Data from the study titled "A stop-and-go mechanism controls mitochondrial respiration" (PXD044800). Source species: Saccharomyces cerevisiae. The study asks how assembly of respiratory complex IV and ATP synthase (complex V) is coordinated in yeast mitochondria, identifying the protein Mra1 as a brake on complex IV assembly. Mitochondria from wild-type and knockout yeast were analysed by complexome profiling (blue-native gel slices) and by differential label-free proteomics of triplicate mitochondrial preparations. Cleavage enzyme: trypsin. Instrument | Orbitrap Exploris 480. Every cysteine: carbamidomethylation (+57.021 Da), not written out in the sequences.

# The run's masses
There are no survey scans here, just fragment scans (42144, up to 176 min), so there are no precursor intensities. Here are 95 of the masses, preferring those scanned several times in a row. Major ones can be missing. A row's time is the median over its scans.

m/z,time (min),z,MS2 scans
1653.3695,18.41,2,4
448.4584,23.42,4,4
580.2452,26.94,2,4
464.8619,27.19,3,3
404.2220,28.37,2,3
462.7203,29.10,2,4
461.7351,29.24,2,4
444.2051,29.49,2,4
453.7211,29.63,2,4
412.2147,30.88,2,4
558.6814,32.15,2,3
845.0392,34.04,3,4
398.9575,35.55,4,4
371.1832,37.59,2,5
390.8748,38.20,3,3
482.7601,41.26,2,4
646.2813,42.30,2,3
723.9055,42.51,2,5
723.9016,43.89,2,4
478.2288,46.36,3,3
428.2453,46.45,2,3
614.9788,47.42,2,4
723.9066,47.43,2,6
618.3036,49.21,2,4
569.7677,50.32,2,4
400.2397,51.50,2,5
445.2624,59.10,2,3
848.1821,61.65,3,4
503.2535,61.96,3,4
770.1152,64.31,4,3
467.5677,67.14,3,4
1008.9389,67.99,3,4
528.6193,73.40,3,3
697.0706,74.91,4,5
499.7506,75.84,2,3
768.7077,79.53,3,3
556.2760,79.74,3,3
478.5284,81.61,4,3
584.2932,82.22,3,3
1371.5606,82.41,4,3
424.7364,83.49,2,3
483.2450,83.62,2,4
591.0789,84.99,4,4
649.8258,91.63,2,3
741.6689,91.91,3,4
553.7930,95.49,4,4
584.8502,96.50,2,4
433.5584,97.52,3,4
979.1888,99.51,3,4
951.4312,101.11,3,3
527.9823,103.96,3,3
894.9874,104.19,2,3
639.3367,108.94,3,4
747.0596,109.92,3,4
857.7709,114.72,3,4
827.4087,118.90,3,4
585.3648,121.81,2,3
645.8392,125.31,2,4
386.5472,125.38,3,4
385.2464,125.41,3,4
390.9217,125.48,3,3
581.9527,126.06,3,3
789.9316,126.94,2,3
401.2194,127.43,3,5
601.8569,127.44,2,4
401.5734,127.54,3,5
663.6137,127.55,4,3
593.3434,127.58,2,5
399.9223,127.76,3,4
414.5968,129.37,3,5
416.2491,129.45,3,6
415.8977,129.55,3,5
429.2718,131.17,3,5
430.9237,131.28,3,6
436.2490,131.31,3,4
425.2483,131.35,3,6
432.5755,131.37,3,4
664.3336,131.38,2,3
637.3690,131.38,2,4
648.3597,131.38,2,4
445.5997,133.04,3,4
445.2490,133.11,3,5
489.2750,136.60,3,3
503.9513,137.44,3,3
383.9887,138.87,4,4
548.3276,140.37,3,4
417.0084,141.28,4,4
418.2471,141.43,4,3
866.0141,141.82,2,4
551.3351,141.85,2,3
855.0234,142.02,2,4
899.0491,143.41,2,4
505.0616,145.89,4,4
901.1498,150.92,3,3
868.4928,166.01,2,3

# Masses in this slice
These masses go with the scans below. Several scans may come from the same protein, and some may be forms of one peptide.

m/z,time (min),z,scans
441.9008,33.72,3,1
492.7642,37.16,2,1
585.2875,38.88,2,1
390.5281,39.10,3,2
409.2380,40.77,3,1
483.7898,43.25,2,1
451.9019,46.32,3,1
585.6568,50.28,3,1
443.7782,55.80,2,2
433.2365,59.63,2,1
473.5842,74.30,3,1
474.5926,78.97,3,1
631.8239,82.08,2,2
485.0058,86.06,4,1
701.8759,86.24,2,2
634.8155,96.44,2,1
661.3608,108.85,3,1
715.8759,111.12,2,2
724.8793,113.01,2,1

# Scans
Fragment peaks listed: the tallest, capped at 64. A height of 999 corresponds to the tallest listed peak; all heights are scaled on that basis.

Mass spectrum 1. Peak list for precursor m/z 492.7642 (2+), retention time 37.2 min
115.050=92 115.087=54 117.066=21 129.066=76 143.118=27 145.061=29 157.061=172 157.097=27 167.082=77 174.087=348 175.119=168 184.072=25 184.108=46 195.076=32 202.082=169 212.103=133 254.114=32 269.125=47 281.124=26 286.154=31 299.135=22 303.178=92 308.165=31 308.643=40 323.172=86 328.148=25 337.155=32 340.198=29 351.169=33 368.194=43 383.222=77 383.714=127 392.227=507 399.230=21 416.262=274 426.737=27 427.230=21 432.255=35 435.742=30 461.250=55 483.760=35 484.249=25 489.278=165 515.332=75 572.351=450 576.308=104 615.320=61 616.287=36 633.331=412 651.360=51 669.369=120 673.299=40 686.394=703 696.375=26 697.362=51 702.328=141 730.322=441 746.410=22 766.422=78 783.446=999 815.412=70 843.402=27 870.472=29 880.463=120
Interpreted peaks: 175.119 -> y1 +R, 303.178 -> y2 +Q, 416.262 -> y3 +I, 515.332 -> y4 +V, 572.351 -> y5 +G, 686.394 -> y6 +N, 783.446 -> y7 +P, 392.227 -> y7²⁺, 870.472 -> y8 +S, 435.742 -> y8²⁺, 202.082 -> b2 +NS, 299.135 -> b3 +P, 286.154 -> y2-NH3, 399.230 -> y3-NH3, 669.369 -> y6-NH3, 766.422 -> y7-NH3, 383.714 -> y7-NH3²⁺, 426.737 -> y8-H2O²⁺, 427.230 -> y8-NH3²⁺, 184.072 -> b2-H2O, 281.124 -> b3-H2O, 174.087 -> a2, 483.760 -> prec-H2O²⁺, 484.249 -> prec-NH3²⁺, 157.097 -> int. GV, 184.108 -> int. PN-CO, 212.103 -> int. PN, 269.125 -> int. PNG, 368.194 -> int. PNGV
Interpretation: NSPNGVIQR, 99%
From: Small ribosomal subunit protein bS1m (MRP51, Q02950)

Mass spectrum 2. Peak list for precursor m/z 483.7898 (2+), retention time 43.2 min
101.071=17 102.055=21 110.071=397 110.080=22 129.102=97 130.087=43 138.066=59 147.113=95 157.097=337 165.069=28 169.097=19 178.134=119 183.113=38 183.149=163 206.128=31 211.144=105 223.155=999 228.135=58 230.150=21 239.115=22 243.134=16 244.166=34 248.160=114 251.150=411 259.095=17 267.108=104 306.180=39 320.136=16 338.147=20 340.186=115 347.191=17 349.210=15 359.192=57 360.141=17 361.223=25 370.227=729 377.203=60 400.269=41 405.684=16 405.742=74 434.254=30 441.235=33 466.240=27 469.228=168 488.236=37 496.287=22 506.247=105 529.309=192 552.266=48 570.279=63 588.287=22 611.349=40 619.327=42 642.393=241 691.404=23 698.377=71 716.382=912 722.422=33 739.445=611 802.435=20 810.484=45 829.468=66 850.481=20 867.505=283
Interpreted peaks: 147.113 -> y1 +K, 244.166 -> y2 +P, 400.269 -> y3 +R, 529.309 -> y4 +E, 642.393 -> y5 +I, 739.445 -> y6 +P, 370.227 -> y6²⁺, 810.484 -> y7 +A, 405.742 -> y7²⁺, 867.505 -> y8 +G, 434.254 -> y8²⁺, 157.097 -> b2 +VG, 228.135 -> b3 +A, 130.087 -> y1-NH3, 722.422 -> y6-NH3, 361.223 -> y6-H2O²⁺, 850.481 -> y8-NH3, 129.102 -> a2, 340.186 -> int. PIE, 496.287 -> int. PIER, 102.055 -> imm. E
Interpretation: VGAPIERPK, 99%
From: Citrate synthase, mitochondrial (CIT1, P00890)

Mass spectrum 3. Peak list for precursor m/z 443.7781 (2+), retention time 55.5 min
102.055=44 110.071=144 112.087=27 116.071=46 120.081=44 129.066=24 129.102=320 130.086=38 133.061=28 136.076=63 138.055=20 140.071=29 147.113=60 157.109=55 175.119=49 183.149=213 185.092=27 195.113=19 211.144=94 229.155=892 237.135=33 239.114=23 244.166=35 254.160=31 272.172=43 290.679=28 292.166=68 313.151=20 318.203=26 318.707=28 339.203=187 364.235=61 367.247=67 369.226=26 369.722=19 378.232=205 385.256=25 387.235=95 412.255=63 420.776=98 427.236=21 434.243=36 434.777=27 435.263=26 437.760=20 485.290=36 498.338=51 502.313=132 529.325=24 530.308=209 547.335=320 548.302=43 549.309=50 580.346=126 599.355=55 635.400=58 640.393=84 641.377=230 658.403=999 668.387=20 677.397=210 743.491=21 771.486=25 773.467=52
Interpreted peaks: 229.155 -> y2 +PL, 254.160 -> b2 +RP, 367.247 -> b3 +I, 530.308 -> b4 +Y, 658.403 -> b5 +K, 378.232 -> b6²⁺ +P, 211.144 -> y2-H2O, 237.135 -> b2-NH3, 640.393 -> b5-H2O, 641.377 -> b5-NH3, 369.226 -> b6-H2O²⁺, 369.722 -> b6-NH3²⁺, 502.313 -> a4, 434.777 -> prec-H2O²⁺, 435.263 -> prec-NH3²⁺, 292.166 -> int. YK, 599.355 -> int. PIYKP, 112.087 -> imm. R-NH3, 136.076 -> imm. Y
Interpretation: RPIYKPL, 95%
From: Small ribosomal subunit protein bS1m (MRP51, Q02950)

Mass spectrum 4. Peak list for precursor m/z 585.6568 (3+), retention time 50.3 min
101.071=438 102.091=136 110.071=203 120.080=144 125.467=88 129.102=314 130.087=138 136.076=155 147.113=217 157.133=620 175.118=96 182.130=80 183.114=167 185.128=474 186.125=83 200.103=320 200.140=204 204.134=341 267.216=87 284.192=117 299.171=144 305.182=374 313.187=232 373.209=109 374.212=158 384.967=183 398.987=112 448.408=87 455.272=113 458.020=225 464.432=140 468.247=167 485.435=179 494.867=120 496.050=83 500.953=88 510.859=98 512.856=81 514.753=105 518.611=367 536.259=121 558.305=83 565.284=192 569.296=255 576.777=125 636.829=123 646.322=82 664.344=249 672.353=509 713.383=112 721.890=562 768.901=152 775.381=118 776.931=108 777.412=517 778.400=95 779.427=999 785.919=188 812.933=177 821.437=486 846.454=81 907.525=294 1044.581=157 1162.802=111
Interpreted peaks: 147.113 -> y1 +K, 204.134 -> y2 +G, 305.182 -> y3 +T, 468.247 -> y4 +Y, 569.296 -> y5 +T, 779.427 -> y7 +PL, 907.525 -> y8 +K, 1044.581 -> y9 +H, 672.353 -> y12²⁺ +ANN, 721.890 -> y13²⁺ +V, 785.919 -> y14²⁺ +Q, 821.437 -> y15²⁺ +A, 185.128 -> b2 +IA, 313.187 -> b3 +Q, 129.102 -> y1-H2O, 130.087 -> y1-NH3, 186.125 -> y2-H2O, 713.383 -> y13-NH3²⁺, 777.412 -> y14-NH3²⁺, 812.933 -> y15-NH3²⁺, 157.133 -> a2, 200.103 -> int. AQ, 299.171 -> int. AQV, 101.071 -> imm. Q, 110.071 -> imm. H, 136.076 -> imm. Y
Interpretation: IAQVANNHKPLTYTGK, 99%
From: Small ribosomal subunit protein bS1m (MRP51, Q02950)

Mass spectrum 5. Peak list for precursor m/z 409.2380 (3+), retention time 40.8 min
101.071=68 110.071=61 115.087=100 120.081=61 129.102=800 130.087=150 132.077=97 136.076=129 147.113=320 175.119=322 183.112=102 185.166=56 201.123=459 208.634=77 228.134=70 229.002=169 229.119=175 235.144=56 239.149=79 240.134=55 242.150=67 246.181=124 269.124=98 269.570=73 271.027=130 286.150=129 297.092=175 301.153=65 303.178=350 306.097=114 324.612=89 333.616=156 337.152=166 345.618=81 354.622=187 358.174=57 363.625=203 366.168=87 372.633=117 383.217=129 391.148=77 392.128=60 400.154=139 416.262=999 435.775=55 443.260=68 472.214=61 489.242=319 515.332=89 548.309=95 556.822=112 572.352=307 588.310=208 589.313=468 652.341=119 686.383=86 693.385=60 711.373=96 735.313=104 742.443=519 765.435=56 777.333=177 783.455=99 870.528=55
Against scan 1, the neutral mass is about 241.18 Da heavier. Shared peaks include that scan's y1, y2, y3, y4, y5, y6 and y7. Moved by the same mass: scan 1's b2 to 443.260 (b4 here).
Interpreted peaks: 175.119 -> y1 +R, 303.178 -> y2 +Q, 416.262 -> y3 +I, 208.634 -> y3²⁺, 515.332 -> y4 +V, 572.352 -> y5 +G, 686.383 -> y6 +N, 783.455 -> y7 +P, 556.822 -> y10²⁺ +KNS, 443.260 -> b4, 711.373 -> b7 +PNG, 286.150 -> y2-NH3, 548.309 -> y10-NH3²⁺, 269.124 -> int. PNG, 101.071 -> imm. Q
Interpretation: LKNSPNGVIQR, 99%
From: Small ribosomal subunit protein bS1m (MRP51, Q02950)

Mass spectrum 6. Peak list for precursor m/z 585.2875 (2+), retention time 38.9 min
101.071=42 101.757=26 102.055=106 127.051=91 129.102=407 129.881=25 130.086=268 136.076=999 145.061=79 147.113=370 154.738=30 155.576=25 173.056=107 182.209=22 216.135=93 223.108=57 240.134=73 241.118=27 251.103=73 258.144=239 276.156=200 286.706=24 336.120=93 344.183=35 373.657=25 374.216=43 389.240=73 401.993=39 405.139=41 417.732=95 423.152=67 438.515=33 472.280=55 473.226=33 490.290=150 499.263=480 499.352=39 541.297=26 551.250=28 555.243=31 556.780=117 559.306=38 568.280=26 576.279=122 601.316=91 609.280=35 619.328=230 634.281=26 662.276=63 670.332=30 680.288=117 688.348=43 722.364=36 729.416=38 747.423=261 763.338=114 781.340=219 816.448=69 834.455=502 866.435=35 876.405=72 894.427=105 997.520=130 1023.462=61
Interpreted peaks: 147.113 -> y1 +K, 276.156 -> y2 +E, 389.240 -> y3 +I, 490.290 -> y4 +T, 619.328 -> y5 +E, 747.423 -> y6 +K, 374.216 -> y6²⁺, 834.455 -> y7 +S, 417.732 -> y7²⁺, 997.520 -> y8 +Y, 499.263 -> y8²⁺, 556.780 -> y9²⁺ +D, 173.056 -> b2 +GD, 336.120 -> b3 +Y, 423.152 -> b4 +S, 551.250 -> b5 +K, 680.288 -> b6 +E, 781.340 -> b7 +T, 894.427 -> b8 +I, 1023.462 -> b9 +E, 129.102 -> y1-H2O, 130.086 -> y1-NH3, 258.144 -> y2-H2O, 472.280 -> y4-H2O, 601.316 -> y5-H2O, 729.416 -> y6-H2O, 816.448 -> y7-H2O, 405.139 -> b4-H2O, 662.276 -> b6-H2O, 876.405 -> b8-H2O, 145.061 -> a2, 576.279 -> prec-H2O²⁺, 216.135 -> int. SK, 223.108 -> int. YS-CO, 251.103 -> int. YS, 344.183 -> int. ETI, 473.226 -> int. ETIE, 102.055 -> imm. E, 136.076 -> imm. Y
Interpretation: GDYSKETIEK, 99%
From: Citrate synthase, mitochondrial (CIT1, P00890)

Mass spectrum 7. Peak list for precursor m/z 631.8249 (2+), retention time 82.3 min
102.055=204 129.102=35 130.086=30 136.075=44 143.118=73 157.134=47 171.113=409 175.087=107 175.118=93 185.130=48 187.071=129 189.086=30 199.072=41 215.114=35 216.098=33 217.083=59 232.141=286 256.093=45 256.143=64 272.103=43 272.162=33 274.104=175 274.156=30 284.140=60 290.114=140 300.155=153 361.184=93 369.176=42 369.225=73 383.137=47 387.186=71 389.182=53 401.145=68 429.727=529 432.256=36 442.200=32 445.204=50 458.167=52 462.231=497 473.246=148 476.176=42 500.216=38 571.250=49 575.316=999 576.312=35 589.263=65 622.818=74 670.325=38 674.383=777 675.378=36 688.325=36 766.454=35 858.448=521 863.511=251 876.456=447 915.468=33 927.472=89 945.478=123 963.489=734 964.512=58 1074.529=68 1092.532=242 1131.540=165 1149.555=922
Interpreted peaks: 175.118 -> y1 +R, 232.141 -> y2 +G, 361.184 -> y3 +E, 462.231 -> y4 +T, 575.316 -> y5 +I, 674.383 -> y6 +V, 876.456 -> y7 +W(+15.99), 963.489 -> y8 +S, 1092.532 -> y9 +E, 1149.555 -> y10 +G, 171.113 -> b2 +IG, 300.155 -> b3 +E, 387.186 -> b4 +S, 589.263 -> b5 +W(+15.99), 688.325 -> b6 +V, 215.114 -> y2-NH3, 445.204 -> y4-NH3, 858.448 -> y7-H2O, 429.727 -> y7-H2O²⁺, 945.478 -> y8-H2O, 473.246 -> y8-H2O²⁺, 1074.529 -> y9-H2O, 1131.540 -> y10-H2O, 369.176 -> b4-H2O, 571.250 -> b5-H2O, 670.325 -> b6-H2O, 143.118 -> a2, 272.162 -> a3, 622.818 -> prec-H2O²⁺, 187.071 -> int. GE, 189.086 -> int. ES-CO, 199.072 -> int. ES-H2O, 217.083 -> int. ES, 256.093 -> int. GES-H2O, 272.103 -> int. SW(+15.99)-H2O, 274.104 -> int. GES, 290.114 -> int. SW(+15.99), 389.182 -> int. SW(+15.99)V, 476.176 -> int. GESW(+15.99), 102.055 -> imm. E
Interpretation: IGESW(+15.99)VITEGR, 90%
From: Cytochrome c oxidase subunit 26, mitochondrial (COX26, Q2V2P9)

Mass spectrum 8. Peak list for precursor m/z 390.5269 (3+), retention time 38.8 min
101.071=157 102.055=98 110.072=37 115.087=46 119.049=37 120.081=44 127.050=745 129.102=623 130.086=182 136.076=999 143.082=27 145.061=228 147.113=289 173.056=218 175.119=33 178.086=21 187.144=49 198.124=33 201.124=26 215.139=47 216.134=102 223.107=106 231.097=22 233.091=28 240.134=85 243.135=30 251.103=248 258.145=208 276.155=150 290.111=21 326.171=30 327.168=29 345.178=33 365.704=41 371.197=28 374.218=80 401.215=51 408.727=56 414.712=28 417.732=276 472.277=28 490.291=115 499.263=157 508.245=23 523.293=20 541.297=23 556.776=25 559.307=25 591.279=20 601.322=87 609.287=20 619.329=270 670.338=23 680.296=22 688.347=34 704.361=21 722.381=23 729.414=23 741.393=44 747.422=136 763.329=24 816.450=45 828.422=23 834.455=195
The same neutral mass as scan 6, at another charge and at about the same time. The peaks in common include scan 6's y4, y5, y6, y6²⁺, y7, y7²⁺, y8²⁺ and y9²⁺.
Interpreted peaks: 147.113 -> y1 +K, 276.155 -> y2 +E, 490.291 -> y4 +TI, 619.329 -> y5 +E, 747.422 -> y6 +K, 374.218 -> y6²⁺, 834.455 -> y7 +S, 417.732 -> y7²⁺, 499.263 -> y8²⁺ +Y, 556.776 -> y9²⁺ +D, 173.056 -> b2 +GD, 129.102 -> y1-H2O, 130.086 -> y1-NH3, 258.145 -> y2-H2O, 472.277 -> y4-H2O, 601.322 -> y5-H2O, 729.414 -> y6-H2O, 365.704 -> y6-NH3²⁺, 816.450 -> y7-H2O, 408.727 -> y7-H2O²⁺, 763.329 -> b7-H2O, 145.061 -> a2, 187.144 -> int. TI-CO, 198.124 -> int. SK-H2O, 215.139 -> int. TI, 216.134 -> int. SK, 223.107 -> int. YS-CO, 231.097 -> int. ET, 233.091 -> int. YS-H2O, 243.135 -> int. IE, 251.103 -> int. YS, 327.168 -> int. SKE-H2O, 345.178 -> int. SKE, 102.055 -> imm. E, 136.076 -> imm. Y
Interpretation: GDYSKETIEK, 99%
From: Citrate synthase, mitochondrial (CIT1, P00890)

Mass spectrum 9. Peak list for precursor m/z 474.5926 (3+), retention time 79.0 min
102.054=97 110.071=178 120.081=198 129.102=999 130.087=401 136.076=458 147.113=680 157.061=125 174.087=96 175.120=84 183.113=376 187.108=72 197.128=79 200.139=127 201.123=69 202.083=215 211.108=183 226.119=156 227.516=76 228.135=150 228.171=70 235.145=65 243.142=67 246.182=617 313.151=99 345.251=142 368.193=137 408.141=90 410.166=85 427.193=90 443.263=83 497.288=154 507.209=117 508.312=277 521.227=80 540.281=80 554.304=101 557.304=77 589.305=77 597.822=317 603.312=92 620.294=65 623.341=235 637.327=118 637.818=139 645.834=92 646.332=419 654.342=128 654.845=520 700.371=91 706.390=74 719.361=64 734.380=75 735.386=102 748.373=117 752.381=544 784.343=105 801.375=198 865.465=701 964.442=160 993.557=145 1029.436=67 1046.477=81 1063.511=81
Interpreted peaks: 147.113 -> y1 +K, 246.182 -> y2 +V, 345.251 -> y3 +V, 508.312 -> y4 +Y, 623.341 -> y5 +D, 752.381 -> y6 +E, 865.465 -> y7 +L, 993.557 -> y8 +K, 497.288 -> y8²⁺, 554.304 -> y9²⁺ +N, 597.822 -> y10²⁺ +S, 654.845 -> y11²⁺ +N, 228.135 -> b2 +LN, 557.304 -> b5 +SNK, 129.102 -> y1-H2O, 130.087 -> y1-NH3, 228.171 -> y2-H2O, 734.380 -> y6-H2O, 589.305 -> y10-NH3²⁺, 645.834 -> y11-H2O²⁺, 646.332 -> y11-NH3²⁺, 211.108 -> b2-NH3, 540.281 -> b5-NH3, 200.139 -> a2, 174.087 -> int. NS-CO, 202.083 -> int. NS, 408.141 -> int. EDY, 443.263 -> int. SNKL, 507.209 -> int. EDYV, 521.227 -> int. LEDY, 102.054 -> imm. E, 136.076 -> imm. Y
Interpretation: LNSNKLEDYVVK, 99%
From: Small ribosomal subunit protein bS1m (MRP51, Q02950)

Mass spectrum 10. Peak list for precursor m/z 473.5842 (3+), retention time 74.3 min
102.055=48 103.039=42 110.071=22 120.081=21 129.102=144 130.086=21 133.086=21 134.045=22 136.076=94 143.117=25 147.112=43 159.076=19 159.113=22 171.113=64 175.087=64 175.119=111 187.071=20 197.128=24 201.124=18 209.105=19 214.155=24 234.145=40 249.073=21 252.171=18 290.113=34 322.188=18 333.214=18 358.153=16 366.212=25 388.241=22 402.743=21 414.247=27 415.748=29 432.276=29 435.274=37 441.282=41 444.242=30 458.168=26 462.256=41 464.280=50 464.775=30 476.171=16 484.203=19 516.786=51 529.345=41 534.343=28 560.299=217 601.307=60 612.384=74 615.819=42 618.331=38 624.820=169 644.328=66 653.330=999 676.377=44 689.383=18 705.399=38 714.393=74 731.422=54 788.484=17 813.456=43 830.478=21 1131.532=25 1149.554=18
Relative to scan 7, this peptide measures about 156.10 Da heavier. The peaks in common include that scan's b2 and y1. Shifted by that mass: scan 7's y2 to 388.241 (y3 here), y4 to 618.331 (y5 here), y5 to 731.422 (y6 here), y6 to 830.478 (y7 here).
Interpreted peaks: 175.119 -> y1 +R, 388.241 -> y3 +GR, 618.331 -> y5 +TE, 731.422 -> y6 +I, 366.212 -> y6²⁺, 830.478 -> y7 +V, 415.748 -> y7²⁺, 516.786 -> y8²⁺ +W(+15.99), 560.299 -> y9²⁺ +S, 624.820 -> y10²⁺ +E, 653.330 -> y11²⁺ +G, 171.113 -> b2 +IG, 601.307 -> y5-NH3, 714.393 -> y6-NH3, 813.456 -> y7-NH3, 615.819 -> y10-H2O²⁺, 644.328 -> y11-H2O²⁺, 143.117 -> a2, 159.076 -> int. GE-CO, 187.071 -> int. GE, 290.113 -> int. SW(+15.99), 102.055 -> imm. E
Interpretation: IGESW(+15.99)VITEGRR, 90%
From: Cytochrome c oxidase subunit 26, mitochondrial (COX26, Q2V2P9)

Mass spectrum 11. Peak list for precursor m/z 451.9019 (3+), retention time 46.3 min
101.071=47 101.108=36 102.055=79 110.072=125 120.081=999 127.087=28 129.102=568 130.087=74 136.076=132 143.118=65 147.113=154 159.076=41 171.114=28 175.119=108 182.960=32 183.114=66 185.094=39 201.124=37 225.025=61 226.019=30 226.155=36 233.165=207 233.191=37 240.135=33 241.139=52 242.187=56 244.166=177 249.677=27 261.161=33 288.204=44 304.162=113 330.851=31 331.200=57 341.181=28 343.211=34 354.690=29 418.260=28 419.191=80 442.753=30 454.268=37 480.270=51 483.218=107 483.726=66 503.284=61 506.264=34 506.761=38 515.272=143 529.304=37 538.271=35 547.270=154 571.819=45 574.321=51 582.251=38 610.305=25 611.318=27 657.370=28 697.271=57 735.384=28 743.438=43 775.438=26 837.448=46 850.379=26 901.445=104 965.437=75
Interpreted peaks: 147.113 -> y1 +K, 244.166 -> y2 +P, 331.200 -> y3 +S, 503.284 -> y5 +TA, 574.321 -> y6 +A, 965.437 -> y9 +PM(+15.99)M(+15.99), 483.218 -> y9²⁺, 547.270 -> y10²⁺ +K, 261.161 -> b2 +FL, 129.102 -> y1-H2O, 130.087 -> y1-NH3, 226.155 -> y2-H2O, 850.379 -> y8-H2O, 901.445 -> y9-CH4SO, 515.272 -> y10-CH4SO²⁺, 538.271 -> y10-H2O²⁺, 233.165 -> a2, 159.076 -> int. AS, 185.094 -> int. SP, 242.187 -> int. LK, 101.108 -> imm. K, 120.081 -> imm. F
Interpretation: FLKPM(+15.99)M(+15.99)ATASPK, 99%
From: Mitochondrial ATPase complex subunit ATP10 (ATP10, P18496)

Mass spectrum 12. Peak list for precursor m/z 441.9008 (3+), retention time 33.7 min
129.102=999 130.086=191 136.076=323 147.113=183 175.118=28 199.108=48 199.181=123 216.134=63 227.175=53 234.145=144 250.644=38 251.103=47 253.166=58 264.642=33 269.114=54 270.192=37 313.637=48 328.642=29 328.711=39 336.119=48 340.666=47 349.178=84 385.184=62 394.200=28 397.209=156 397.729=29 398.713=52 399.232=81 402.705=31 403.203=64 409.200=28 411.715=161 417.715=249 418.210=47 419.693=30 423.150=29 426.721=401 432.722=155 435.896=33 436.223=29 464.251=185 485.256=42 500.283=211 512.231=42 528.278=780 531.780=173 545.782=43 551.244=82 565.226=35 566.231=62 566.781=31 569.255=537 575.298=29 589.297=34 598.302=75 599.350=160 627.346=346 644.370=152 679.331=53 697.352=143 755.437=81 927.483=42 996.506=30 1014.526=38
Interpreted peaks: 147.113 -> y1 +K, 234.145 -> y2 +S, 397.209 -> y3 +Y, 199.108 -> y3²⁺, 512.231 -> y4 +D, 569.255 -> y5 +G, 697.352 -> y6 +K, 349.178 -> y6²⁺, 398.713 -> y7²⁺ +V, 270.192 -> b2 +LR, 399.232 -> b3 +E, 528.278 -> b4 +E, 264.642 -> b4²⁺, 627.346 -> b5 +V, 755.437 -> b6 +K, 927.483 -> b8 +GD, 464.251 -> b8²⁺, 545.782 -> b9²⁺ +Y, 589.297 -> b10²⁺ +S, 129.102 -> y1-H2O, 130.086 -> y1-NH3, 216.134 -> y2-H2O, 551.244 -> y5-H2O, 679.331 -> y6-H2O, 340.666 -> y6-NH3²⁺, 253.166 -> b2-NH3, 397.729 -> b7-H2O²⁺, 500.283 -> a4, 599.350 -> a5, 435.896 -> prec-H2O³⁺, 436.223 -> prec-NH3³⁺, 251.103 -> int. YS, 336.119 -> int. GDY, 423.150 -> int. GDYS, 136.076 -> imm. Y
Interpretation: LREEVKGDYSK, 99%
From: Citrate synthase, mitochondrial (CIT1, P00890)

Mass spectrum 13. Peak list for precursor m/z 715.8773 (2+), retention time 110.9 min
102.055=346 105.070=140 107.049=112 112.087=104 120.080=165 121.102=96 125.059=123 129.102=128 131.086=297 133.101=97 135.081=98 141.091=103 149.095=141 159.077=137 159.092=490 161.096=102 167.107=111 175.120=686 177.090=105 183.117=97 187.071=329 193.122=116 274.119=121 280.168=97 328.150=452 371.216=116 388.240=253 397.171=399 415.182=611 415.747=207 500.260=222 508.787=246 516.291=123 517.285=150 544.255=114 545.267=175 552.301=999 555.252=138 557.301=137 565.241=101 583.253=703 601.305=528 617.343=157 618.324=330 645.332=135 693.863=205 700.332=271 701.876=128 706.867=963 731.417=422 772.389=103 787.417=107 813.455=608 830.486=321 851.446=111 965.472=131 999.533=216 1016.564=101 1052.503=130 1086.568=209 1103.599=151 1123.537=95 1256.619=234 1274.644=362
Compared with scan 10, the neutral mass is about 12.01 Da heavier. Recurring here: that scan's y1, y3, y5, y6, y7 and y7²⁺.
Interpreted peaks: 175.120 -> y1 +R, 388.240 -> y3 +GR, 517.285 -> y4 +E, 618.324 -> y5 +T, 731.417 -> y6 +I, 830.486 -> y7 +V, 415.747 -> y7²⁺, 1016.564 -> y8 +W, 508.787 -> y8²⁺, 1103.599 -> y9 +S, 552.301 -> y9²⁺, 645.332 -> y11²⁺ +GE, 328.150 -> b3 +(+27.99)-IGE, 415.182 -> b4 +S, 700.332 -> b6 +WV, 1256.619 -> b11, 371.216 -> y3-NH3, 500.260 -> y4-NH3, 601.305 -> y5-NH3, 813.455 -> y7-NH3, 999.533 -> y8-NH3, 1086.568 -> y9-NH3, 397.171 -> b4-H2O, 583.253 -> b5-H2O, 706.867 -> prec-H2O²⁺, 159.077 -> int. GE-CO, 187.071 -> int. GE, 274.119 -> int. SW, 102.055 -> imm. E, 112.087 -> imm. R-NH3, 159.092 -> imm. W
Interpretation: (+27.99)-IGESWVITEGRR, 90%
From: Cytochrome c oxidase subunit 26, mitochondrial (COX26, Q2V2P9)

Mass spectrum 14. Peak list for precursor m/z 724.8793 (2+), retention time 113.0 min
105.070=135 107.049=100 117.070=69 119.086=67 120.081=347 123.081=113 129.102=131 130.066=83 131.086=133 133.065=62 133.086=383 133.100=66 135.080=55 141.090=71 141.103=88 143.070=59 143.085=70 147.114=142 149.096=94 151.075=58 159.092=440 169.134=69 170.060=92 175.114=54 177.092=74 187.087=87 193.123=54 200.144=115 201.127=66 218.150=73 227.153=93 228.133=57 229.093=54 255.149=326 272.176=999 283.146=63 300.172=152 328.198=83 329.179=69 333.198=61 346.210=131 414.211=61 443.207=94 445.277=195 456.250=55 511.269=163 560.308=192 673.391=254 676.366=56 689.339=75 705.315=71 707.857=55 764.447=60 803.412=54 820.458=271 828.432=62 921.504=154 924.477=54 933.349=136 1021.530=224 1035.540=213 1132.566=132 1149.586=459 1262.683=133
Interpreted peaks: 147.114 -> y1 +K, 218.150 -> y2 +A, 346.210 -> y3 +Q, 445.277 -> y4 +V, 560.308 -> y5 +D, 673.391 -> y6 +L, 820.458 -> y7 +F, 921.504 -> y8 +T, 1035.540 -> y9 +N, 1149.586 -> y10 +N, 1262.683 -> y11 +I, 300.172 -> b2 +WI, 414.211 -> b3 +N, 129.102 -> y1-H2O, 201.127 -> y2-NH3, 329.179 -> y3-NH3, 328.198 -> y6-H2O²⁺, 1132.566 -> y10-NH3, 272.176 -> a2, 228.133 -> int. IN, 229.093 -> int. NN, 120.081 -> imm. F, 159.092 -> imm. W
Interpretation: WINNTFLDVQAK, 99%
From: Mitochondrial inner membrane protease subunit 1 (IMP1, P28627)

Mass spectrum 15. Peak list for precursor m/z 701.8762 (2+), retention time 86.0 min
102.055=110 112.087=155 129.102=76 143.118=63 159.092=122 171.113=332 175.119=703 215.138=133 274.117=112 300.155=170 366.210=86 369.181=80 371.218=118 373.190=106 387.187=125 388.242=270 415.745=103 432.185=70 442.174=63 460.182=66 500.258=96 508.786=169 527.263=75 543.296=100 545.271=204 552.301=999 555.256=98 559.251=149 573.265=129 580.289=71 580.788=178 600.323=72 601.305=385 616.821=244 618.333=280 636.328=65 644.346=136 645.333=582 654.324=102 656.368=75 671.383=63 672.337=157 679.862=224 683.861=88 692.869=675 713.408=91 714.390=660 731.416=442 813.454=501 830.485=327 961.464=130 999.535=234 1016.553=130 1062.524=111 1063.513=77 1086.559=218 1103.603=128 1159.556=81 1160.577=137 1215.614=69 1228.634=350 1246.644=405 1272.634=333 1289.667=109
Against scan 10, the neutral mass is about 15.99 Da lighter. Recurring here: that scan's b2, y1, y3, y5, y6, y6²⁺, y7 and y7²⁺. Shifted by that mass, divided by the ion's charge: that scan's y8²⁺ to 508.786, y9²⁺ to 552.301, y10²⁺ to 616.821, y11²⁺ to 645.333.
Interpreted peaks: 175.119 -> y1 +R, 388.242 -> y3 +GR, 618.333 -> y5 +TE, 731.416 -> y6 +I, 366.210 -> y6²⁺, 830.485 -> y7 +V, 415.745 -> y7²⁺, 1016.553 -> y8 +W, 508.786 -> y8²⁺, 1103.603 -> y9 +S, 552.301 -> y9²⁺, 616.821 -> y10²⁺ +E, 1289.667 -> y11 +G, 645.333 -> y11²⁺, 171.113 -> b2 +IG, 300.155 -> b3 +E, 387.187 -> b4 +S, 573.265 -> b5 +W, 672.337 -> b6 +V, 1228.634 -> b11, 371.218 -> y3-NH3, 500.258 -> y4-NH3, 600.323 -> y5-H2O, 601.305 -> y5-NH3, 713.408 -> y6-H2O, 714.390 -> y6-NH3, 813.454 -> y7-NH3, 999.535 -> y8-NH3, 1086.559 -> y9-NH3, 543.296 -> y9-H2O²⁺, 1215.614 -> y10-NH3, 1272.634 -> y11-NH3, 636.328 -> y11-H2O²⁺, 369.181 -> b4-H2O, 555.256 -> b5-H2O, 654.324 -> b6-H2O, 143.118 -> a2, 545.271 -> a5, 692.869 -> prec-H2O²⁺, 215.138 -> int. IT, 274.117 -> int. SW, 373.190 -> int. SWV, 460.182 -> int. GESW, 102.055 -> imm. E, 112.087 -> imm. R-NH3, 159.092 -> imm. W
Interpretation: IGESWVITEGRR, 99%
From: Cytochrome c oxidase subunit 26, mitochondrial (COX26, Q2V2P9)

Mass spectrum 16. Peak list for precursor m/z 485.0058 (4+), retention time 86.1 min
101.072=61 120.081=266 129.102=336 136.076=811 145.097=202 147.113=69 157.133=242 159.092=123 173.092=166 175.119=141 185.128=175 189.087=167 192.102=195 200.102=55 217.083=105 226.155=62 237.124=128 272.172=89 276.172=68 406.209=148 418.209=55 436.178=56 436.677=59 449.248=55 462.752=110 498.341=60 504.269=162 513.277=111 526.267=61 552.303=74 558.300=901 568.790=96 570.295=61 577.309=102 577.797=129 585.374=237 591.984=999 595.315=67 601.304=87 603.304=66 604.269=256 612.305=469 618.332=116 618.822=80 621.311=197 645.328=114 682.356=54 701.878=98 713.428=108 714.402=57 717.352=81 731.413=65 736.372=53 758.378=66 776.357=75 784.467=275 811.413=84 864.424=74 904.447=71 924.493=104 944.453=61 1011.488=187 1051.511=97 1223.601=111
Compared with scan 15, this peptide measures about 534.26 Da heavier. The peaks in common include scan 15's y1, y5, y6, y9²⁺ and y11²⁺.
Interpreted peaks: 175.119 -> y1 +R, 618.332 -> y5, 731.413 -> y6 +I, 552.303 -> y9²⁺ +SWV, 645.328 -> y11²⁺ +GE, 701.878 -> y12²⁺ +I, 558.300 -> y15³⁺ +GGR, 591.984 -> y16³⁺ +T, 601.304 -> y5-NH3, 237.124 -> a2, 136.076 -> imm. Y, 159.092 -> imm. W
Interpretation: YTGGRIGESWVITEGRR, 99%
From: Cytochrome c oxidase subunit 26, mitochondrial (COX26, Q2V2P9)
Another precursor seems to contribute: SEPKFFLGEENR, charge 3, m/z 484.91; its peaks: 217.083 -> b2, 604.269 -> y5, 717.352 -> y6, 864.424 -> y7, 1011.488 -> y8

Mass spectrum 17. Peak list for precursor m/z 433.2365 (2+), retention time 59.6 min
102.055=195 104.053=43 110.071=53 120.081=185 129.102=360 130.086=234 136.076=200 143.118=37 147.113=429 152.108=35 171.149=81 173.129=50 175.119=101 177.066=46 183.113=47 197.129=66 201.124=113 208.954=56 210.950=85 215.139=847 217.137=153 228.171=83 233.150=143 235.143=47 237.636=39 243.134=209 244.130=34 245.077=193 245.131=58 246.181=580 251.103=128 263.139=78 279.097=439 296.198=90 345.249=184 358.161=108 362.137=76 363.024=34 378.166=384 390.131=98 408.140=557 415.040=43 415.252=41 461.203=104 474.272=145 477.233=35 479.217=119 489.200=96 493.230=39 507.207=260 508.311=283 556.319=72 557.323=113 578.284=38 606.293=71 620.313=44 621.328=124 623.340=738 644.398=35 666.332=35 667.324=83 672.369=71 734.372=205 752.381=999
Compared with scan 9, this peptide measures about 556.30 Da lighter. Recurring here: that scan's y1, y2, y3, y4, y5 and y6.
Interpreted peaks: 147.113 -> y1 +K, 246.181 -> y2 +V, 345.249 -> y3 +V, 508.311 -> y4 +Y, 623.340 -> y5 +D, 752.381 -> y6 +E, 243.134 -> b2 +LE, 358.161 -> b3 +D, 129.102 -> y1-H2O, 130.086 -> y1-NH3, 228.171 -> y2-H2O, 734.372 -> y6-H2O, 215.139 -> a2, 235.143 -> int. YV-CO, 245.077 -> int. ED, 251.103 -> int. DY-CO, 263.139 -> int. YV, 279.097 -> int. DY, 378.166 -> int. DYV, 390.131 -> int. EDY-H2O, 408.140 -> int. EDY, 477.233 -> int. DYVV, 507.207 -> int. EDYV, 102.055 -> imm. E, 136.076 -> imm. Y
Interpretation: LEDYVVK, 99%
From: Small ribosomal subunit protein bS1m (MRP51, Q02950)

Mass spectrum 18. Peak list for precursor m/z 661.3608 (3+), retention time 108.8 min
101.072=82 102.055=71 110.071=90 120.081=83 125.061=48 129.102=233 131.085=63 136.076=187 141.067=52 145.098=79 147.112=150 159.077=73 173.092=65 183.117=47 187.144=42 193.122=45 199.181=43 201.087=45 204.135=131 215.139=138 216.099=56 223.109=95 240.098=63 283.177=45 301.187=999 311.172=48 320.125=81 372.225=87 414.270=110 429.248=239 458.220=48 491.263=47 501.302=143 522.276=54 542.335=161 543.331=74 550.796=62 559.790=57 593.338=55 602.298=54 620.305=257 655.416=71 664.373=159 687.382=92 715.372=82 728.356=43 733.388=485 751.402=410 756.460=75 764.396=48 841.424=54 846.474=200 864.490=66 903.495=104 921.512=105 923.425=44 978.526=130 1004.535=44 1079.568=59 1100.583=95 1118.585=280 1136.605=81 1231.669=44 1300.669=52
Interpreted peaks: 147.112 -> y1 +K, 204.135 -> y2 +G, 301.187 -> y3 +P, 414.270 -> y4 +L, 501.302 -> y5 +S, 664.373 -> y6 +Y, 751.402 -> y7 +S, 864.490 -> y8 +L, 921.512 -> y9 +G, 978.526 -> y10 +G, 1079.568 -> y11 +T, 1136.605 -> y12 +G, 491.263 -> b4, 620.305 -> b5 +E, 733.388 -> b6 +I, 846.474 -> b7 +I, 903.495 -> b8 +G, 1004.535 -> b9 +T, 1118.585 -> b11 +GG, 559.790 -> b11²⁺, 1231.669 -> b12 +L, 129.102 -> y1-H2O, 283.177 -> y3-H2O, 602.298 -> b5-H2O, 715.372 -> b6-H2O, 522.276 -> b10-H2O²⁺, 1100.583 -> b11-H2O, 550.796 -> b11-H2O²⁺, 1300.669 -> b13-H2O, 141.067 -> int. GT-H2O, 159.077 -> int. GT, 216.099 -> int. NT, 102.055 -> imm. E, 120.081 -> imm. F, 136.076 -> imm. Y
Interpretation: KFNTEIIGTGGLSYSLPGK, 99%
From: Small ribosomal subunit protein bS1m (MRP51, Q02950)

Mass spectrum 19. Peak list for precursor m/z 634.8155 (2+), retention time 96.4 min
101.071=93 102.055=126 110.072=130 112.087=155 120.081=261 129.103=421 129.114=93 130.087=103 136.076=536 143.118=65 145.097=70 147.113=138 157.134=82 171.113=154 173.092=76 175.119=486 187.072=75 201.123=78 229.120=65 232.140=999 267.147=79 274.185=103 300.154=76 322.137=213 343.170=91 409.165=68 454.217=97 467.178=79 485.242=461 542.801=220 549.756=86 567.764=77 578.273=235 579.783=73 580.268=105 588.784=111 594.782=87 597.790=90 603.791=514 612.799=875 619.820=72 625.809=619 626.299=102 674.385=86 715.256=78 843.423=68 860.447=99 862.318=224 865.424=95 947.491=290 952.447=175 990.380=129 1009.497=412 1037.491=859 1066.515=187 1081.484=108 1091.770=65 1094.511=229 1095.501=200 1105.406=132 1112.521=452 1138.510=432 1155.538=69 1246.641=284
Against scan 7, this peptide measures about 5.98 Da heavier. The peaks in common include that scan's b2, y1, y2 and y6. Moved by the same mass: scan 7's y10 to 1155.538.
Interpreted peaks: 175.119 -> y1 +R, 232.140 -> y2 +G, 674.385 -> y6, 947.491 -> y8 +SW, 549.756 -> y9²⁺ +E(+21.98), 1155.538 -> y10 +G, 578.273 -> y10²⁺, 171.113 -> b2 +IG, 322.137 -> b3 +E(+21.98), 409.165 -> b4 +S, 1037.491 -> b9, 1094.511 -> b10 +G, 343.170 -> y3-H2O, 1081.484 -> y9-NH3, 1138.510 -> y10-NH3, 143.118 -> a2, 1009.497 -> a9, 1066.515 -> a10, 625.809 -> prec-H2O²⁺, 626.299 -> prec-NH3²⁺, 102.055 -> imm. E, 112.087 -> imm. R-NH3, 129.114 -> imm. R
Interpretation: IGESWVITEGR with a sodium ion in place of a proton (+21.982 Da) (unlocalised), 90%
From: Cytochrome c oxidase subunit 26, mitochondrial (COX26, Q2V2P9)

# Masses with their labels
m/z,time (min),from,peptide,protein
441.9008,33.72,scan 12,LREEVKGDYSK,CIT1
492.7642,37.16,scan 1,NSPNGVIQR,MRP51
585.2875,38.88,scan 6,GDYSKETIEK,CIT1
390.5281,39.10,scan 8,GDYSKETIEK,CIT1
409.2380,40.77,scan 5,LKNSPNGVIQR,MRP51
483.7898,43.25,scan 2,VGAPIERPK,CIT1
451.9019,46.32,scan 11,FLKPM(+15.99)M(+15.99)ATASPK,ATP10
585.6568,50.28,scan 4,IAQVANNHKPLTYTGK,MRP51
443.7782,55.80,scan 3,RPIYKPL,MRP51
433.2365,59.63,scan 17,LEDYVVK,MRP51
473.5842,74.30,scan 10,IGESW(+15.99)VITEGRR,COX26
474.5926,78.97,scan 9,LNSNKLEDYVVK,MRP51
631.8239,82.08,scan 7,IGESW(+15.99)VITEGR,COX26
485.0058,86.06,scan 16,YTGGRIGESWVITEGRR,COX26
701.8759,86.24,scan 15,IGESWVITEGRR,COX26
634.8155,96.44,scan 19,"IGESWVITEGR plus a sodium ion in place of a proton (+21.982 Da), site not determined",COX26
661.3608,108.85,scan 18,KFNTEIIGTGGLSYSLPGK,MRP51
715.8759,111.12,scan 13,(+27.99)-IGESWVITEGRR,COX26
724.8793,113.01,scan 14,WINNTFLDVQAK,IMP1

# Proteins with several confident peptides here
- Scans 1, 3, 4, 5, 9, 17 and 18: 7 peptides of Small ribosomal subunit protein bS1m (MRP51, Q02950). These scans cover residues 12-27, 171-182, 195-224 and 312-318 of its 344 residues.
- Scans 2, 6, 8 and 12: 3 peptides of Citrate synthase, mitochondrial (CIT1, P00890). These scans cover residues 326-341 and 453-461 of its 479 residues.
- Scans 7, 10, 13, 15, 16 and 19: 3 peptides of Cytochrome c oxidase subunit 26, mitochondrial (COX26, Q2V2P9). These scans cover residues 19-35 of its 66 residues.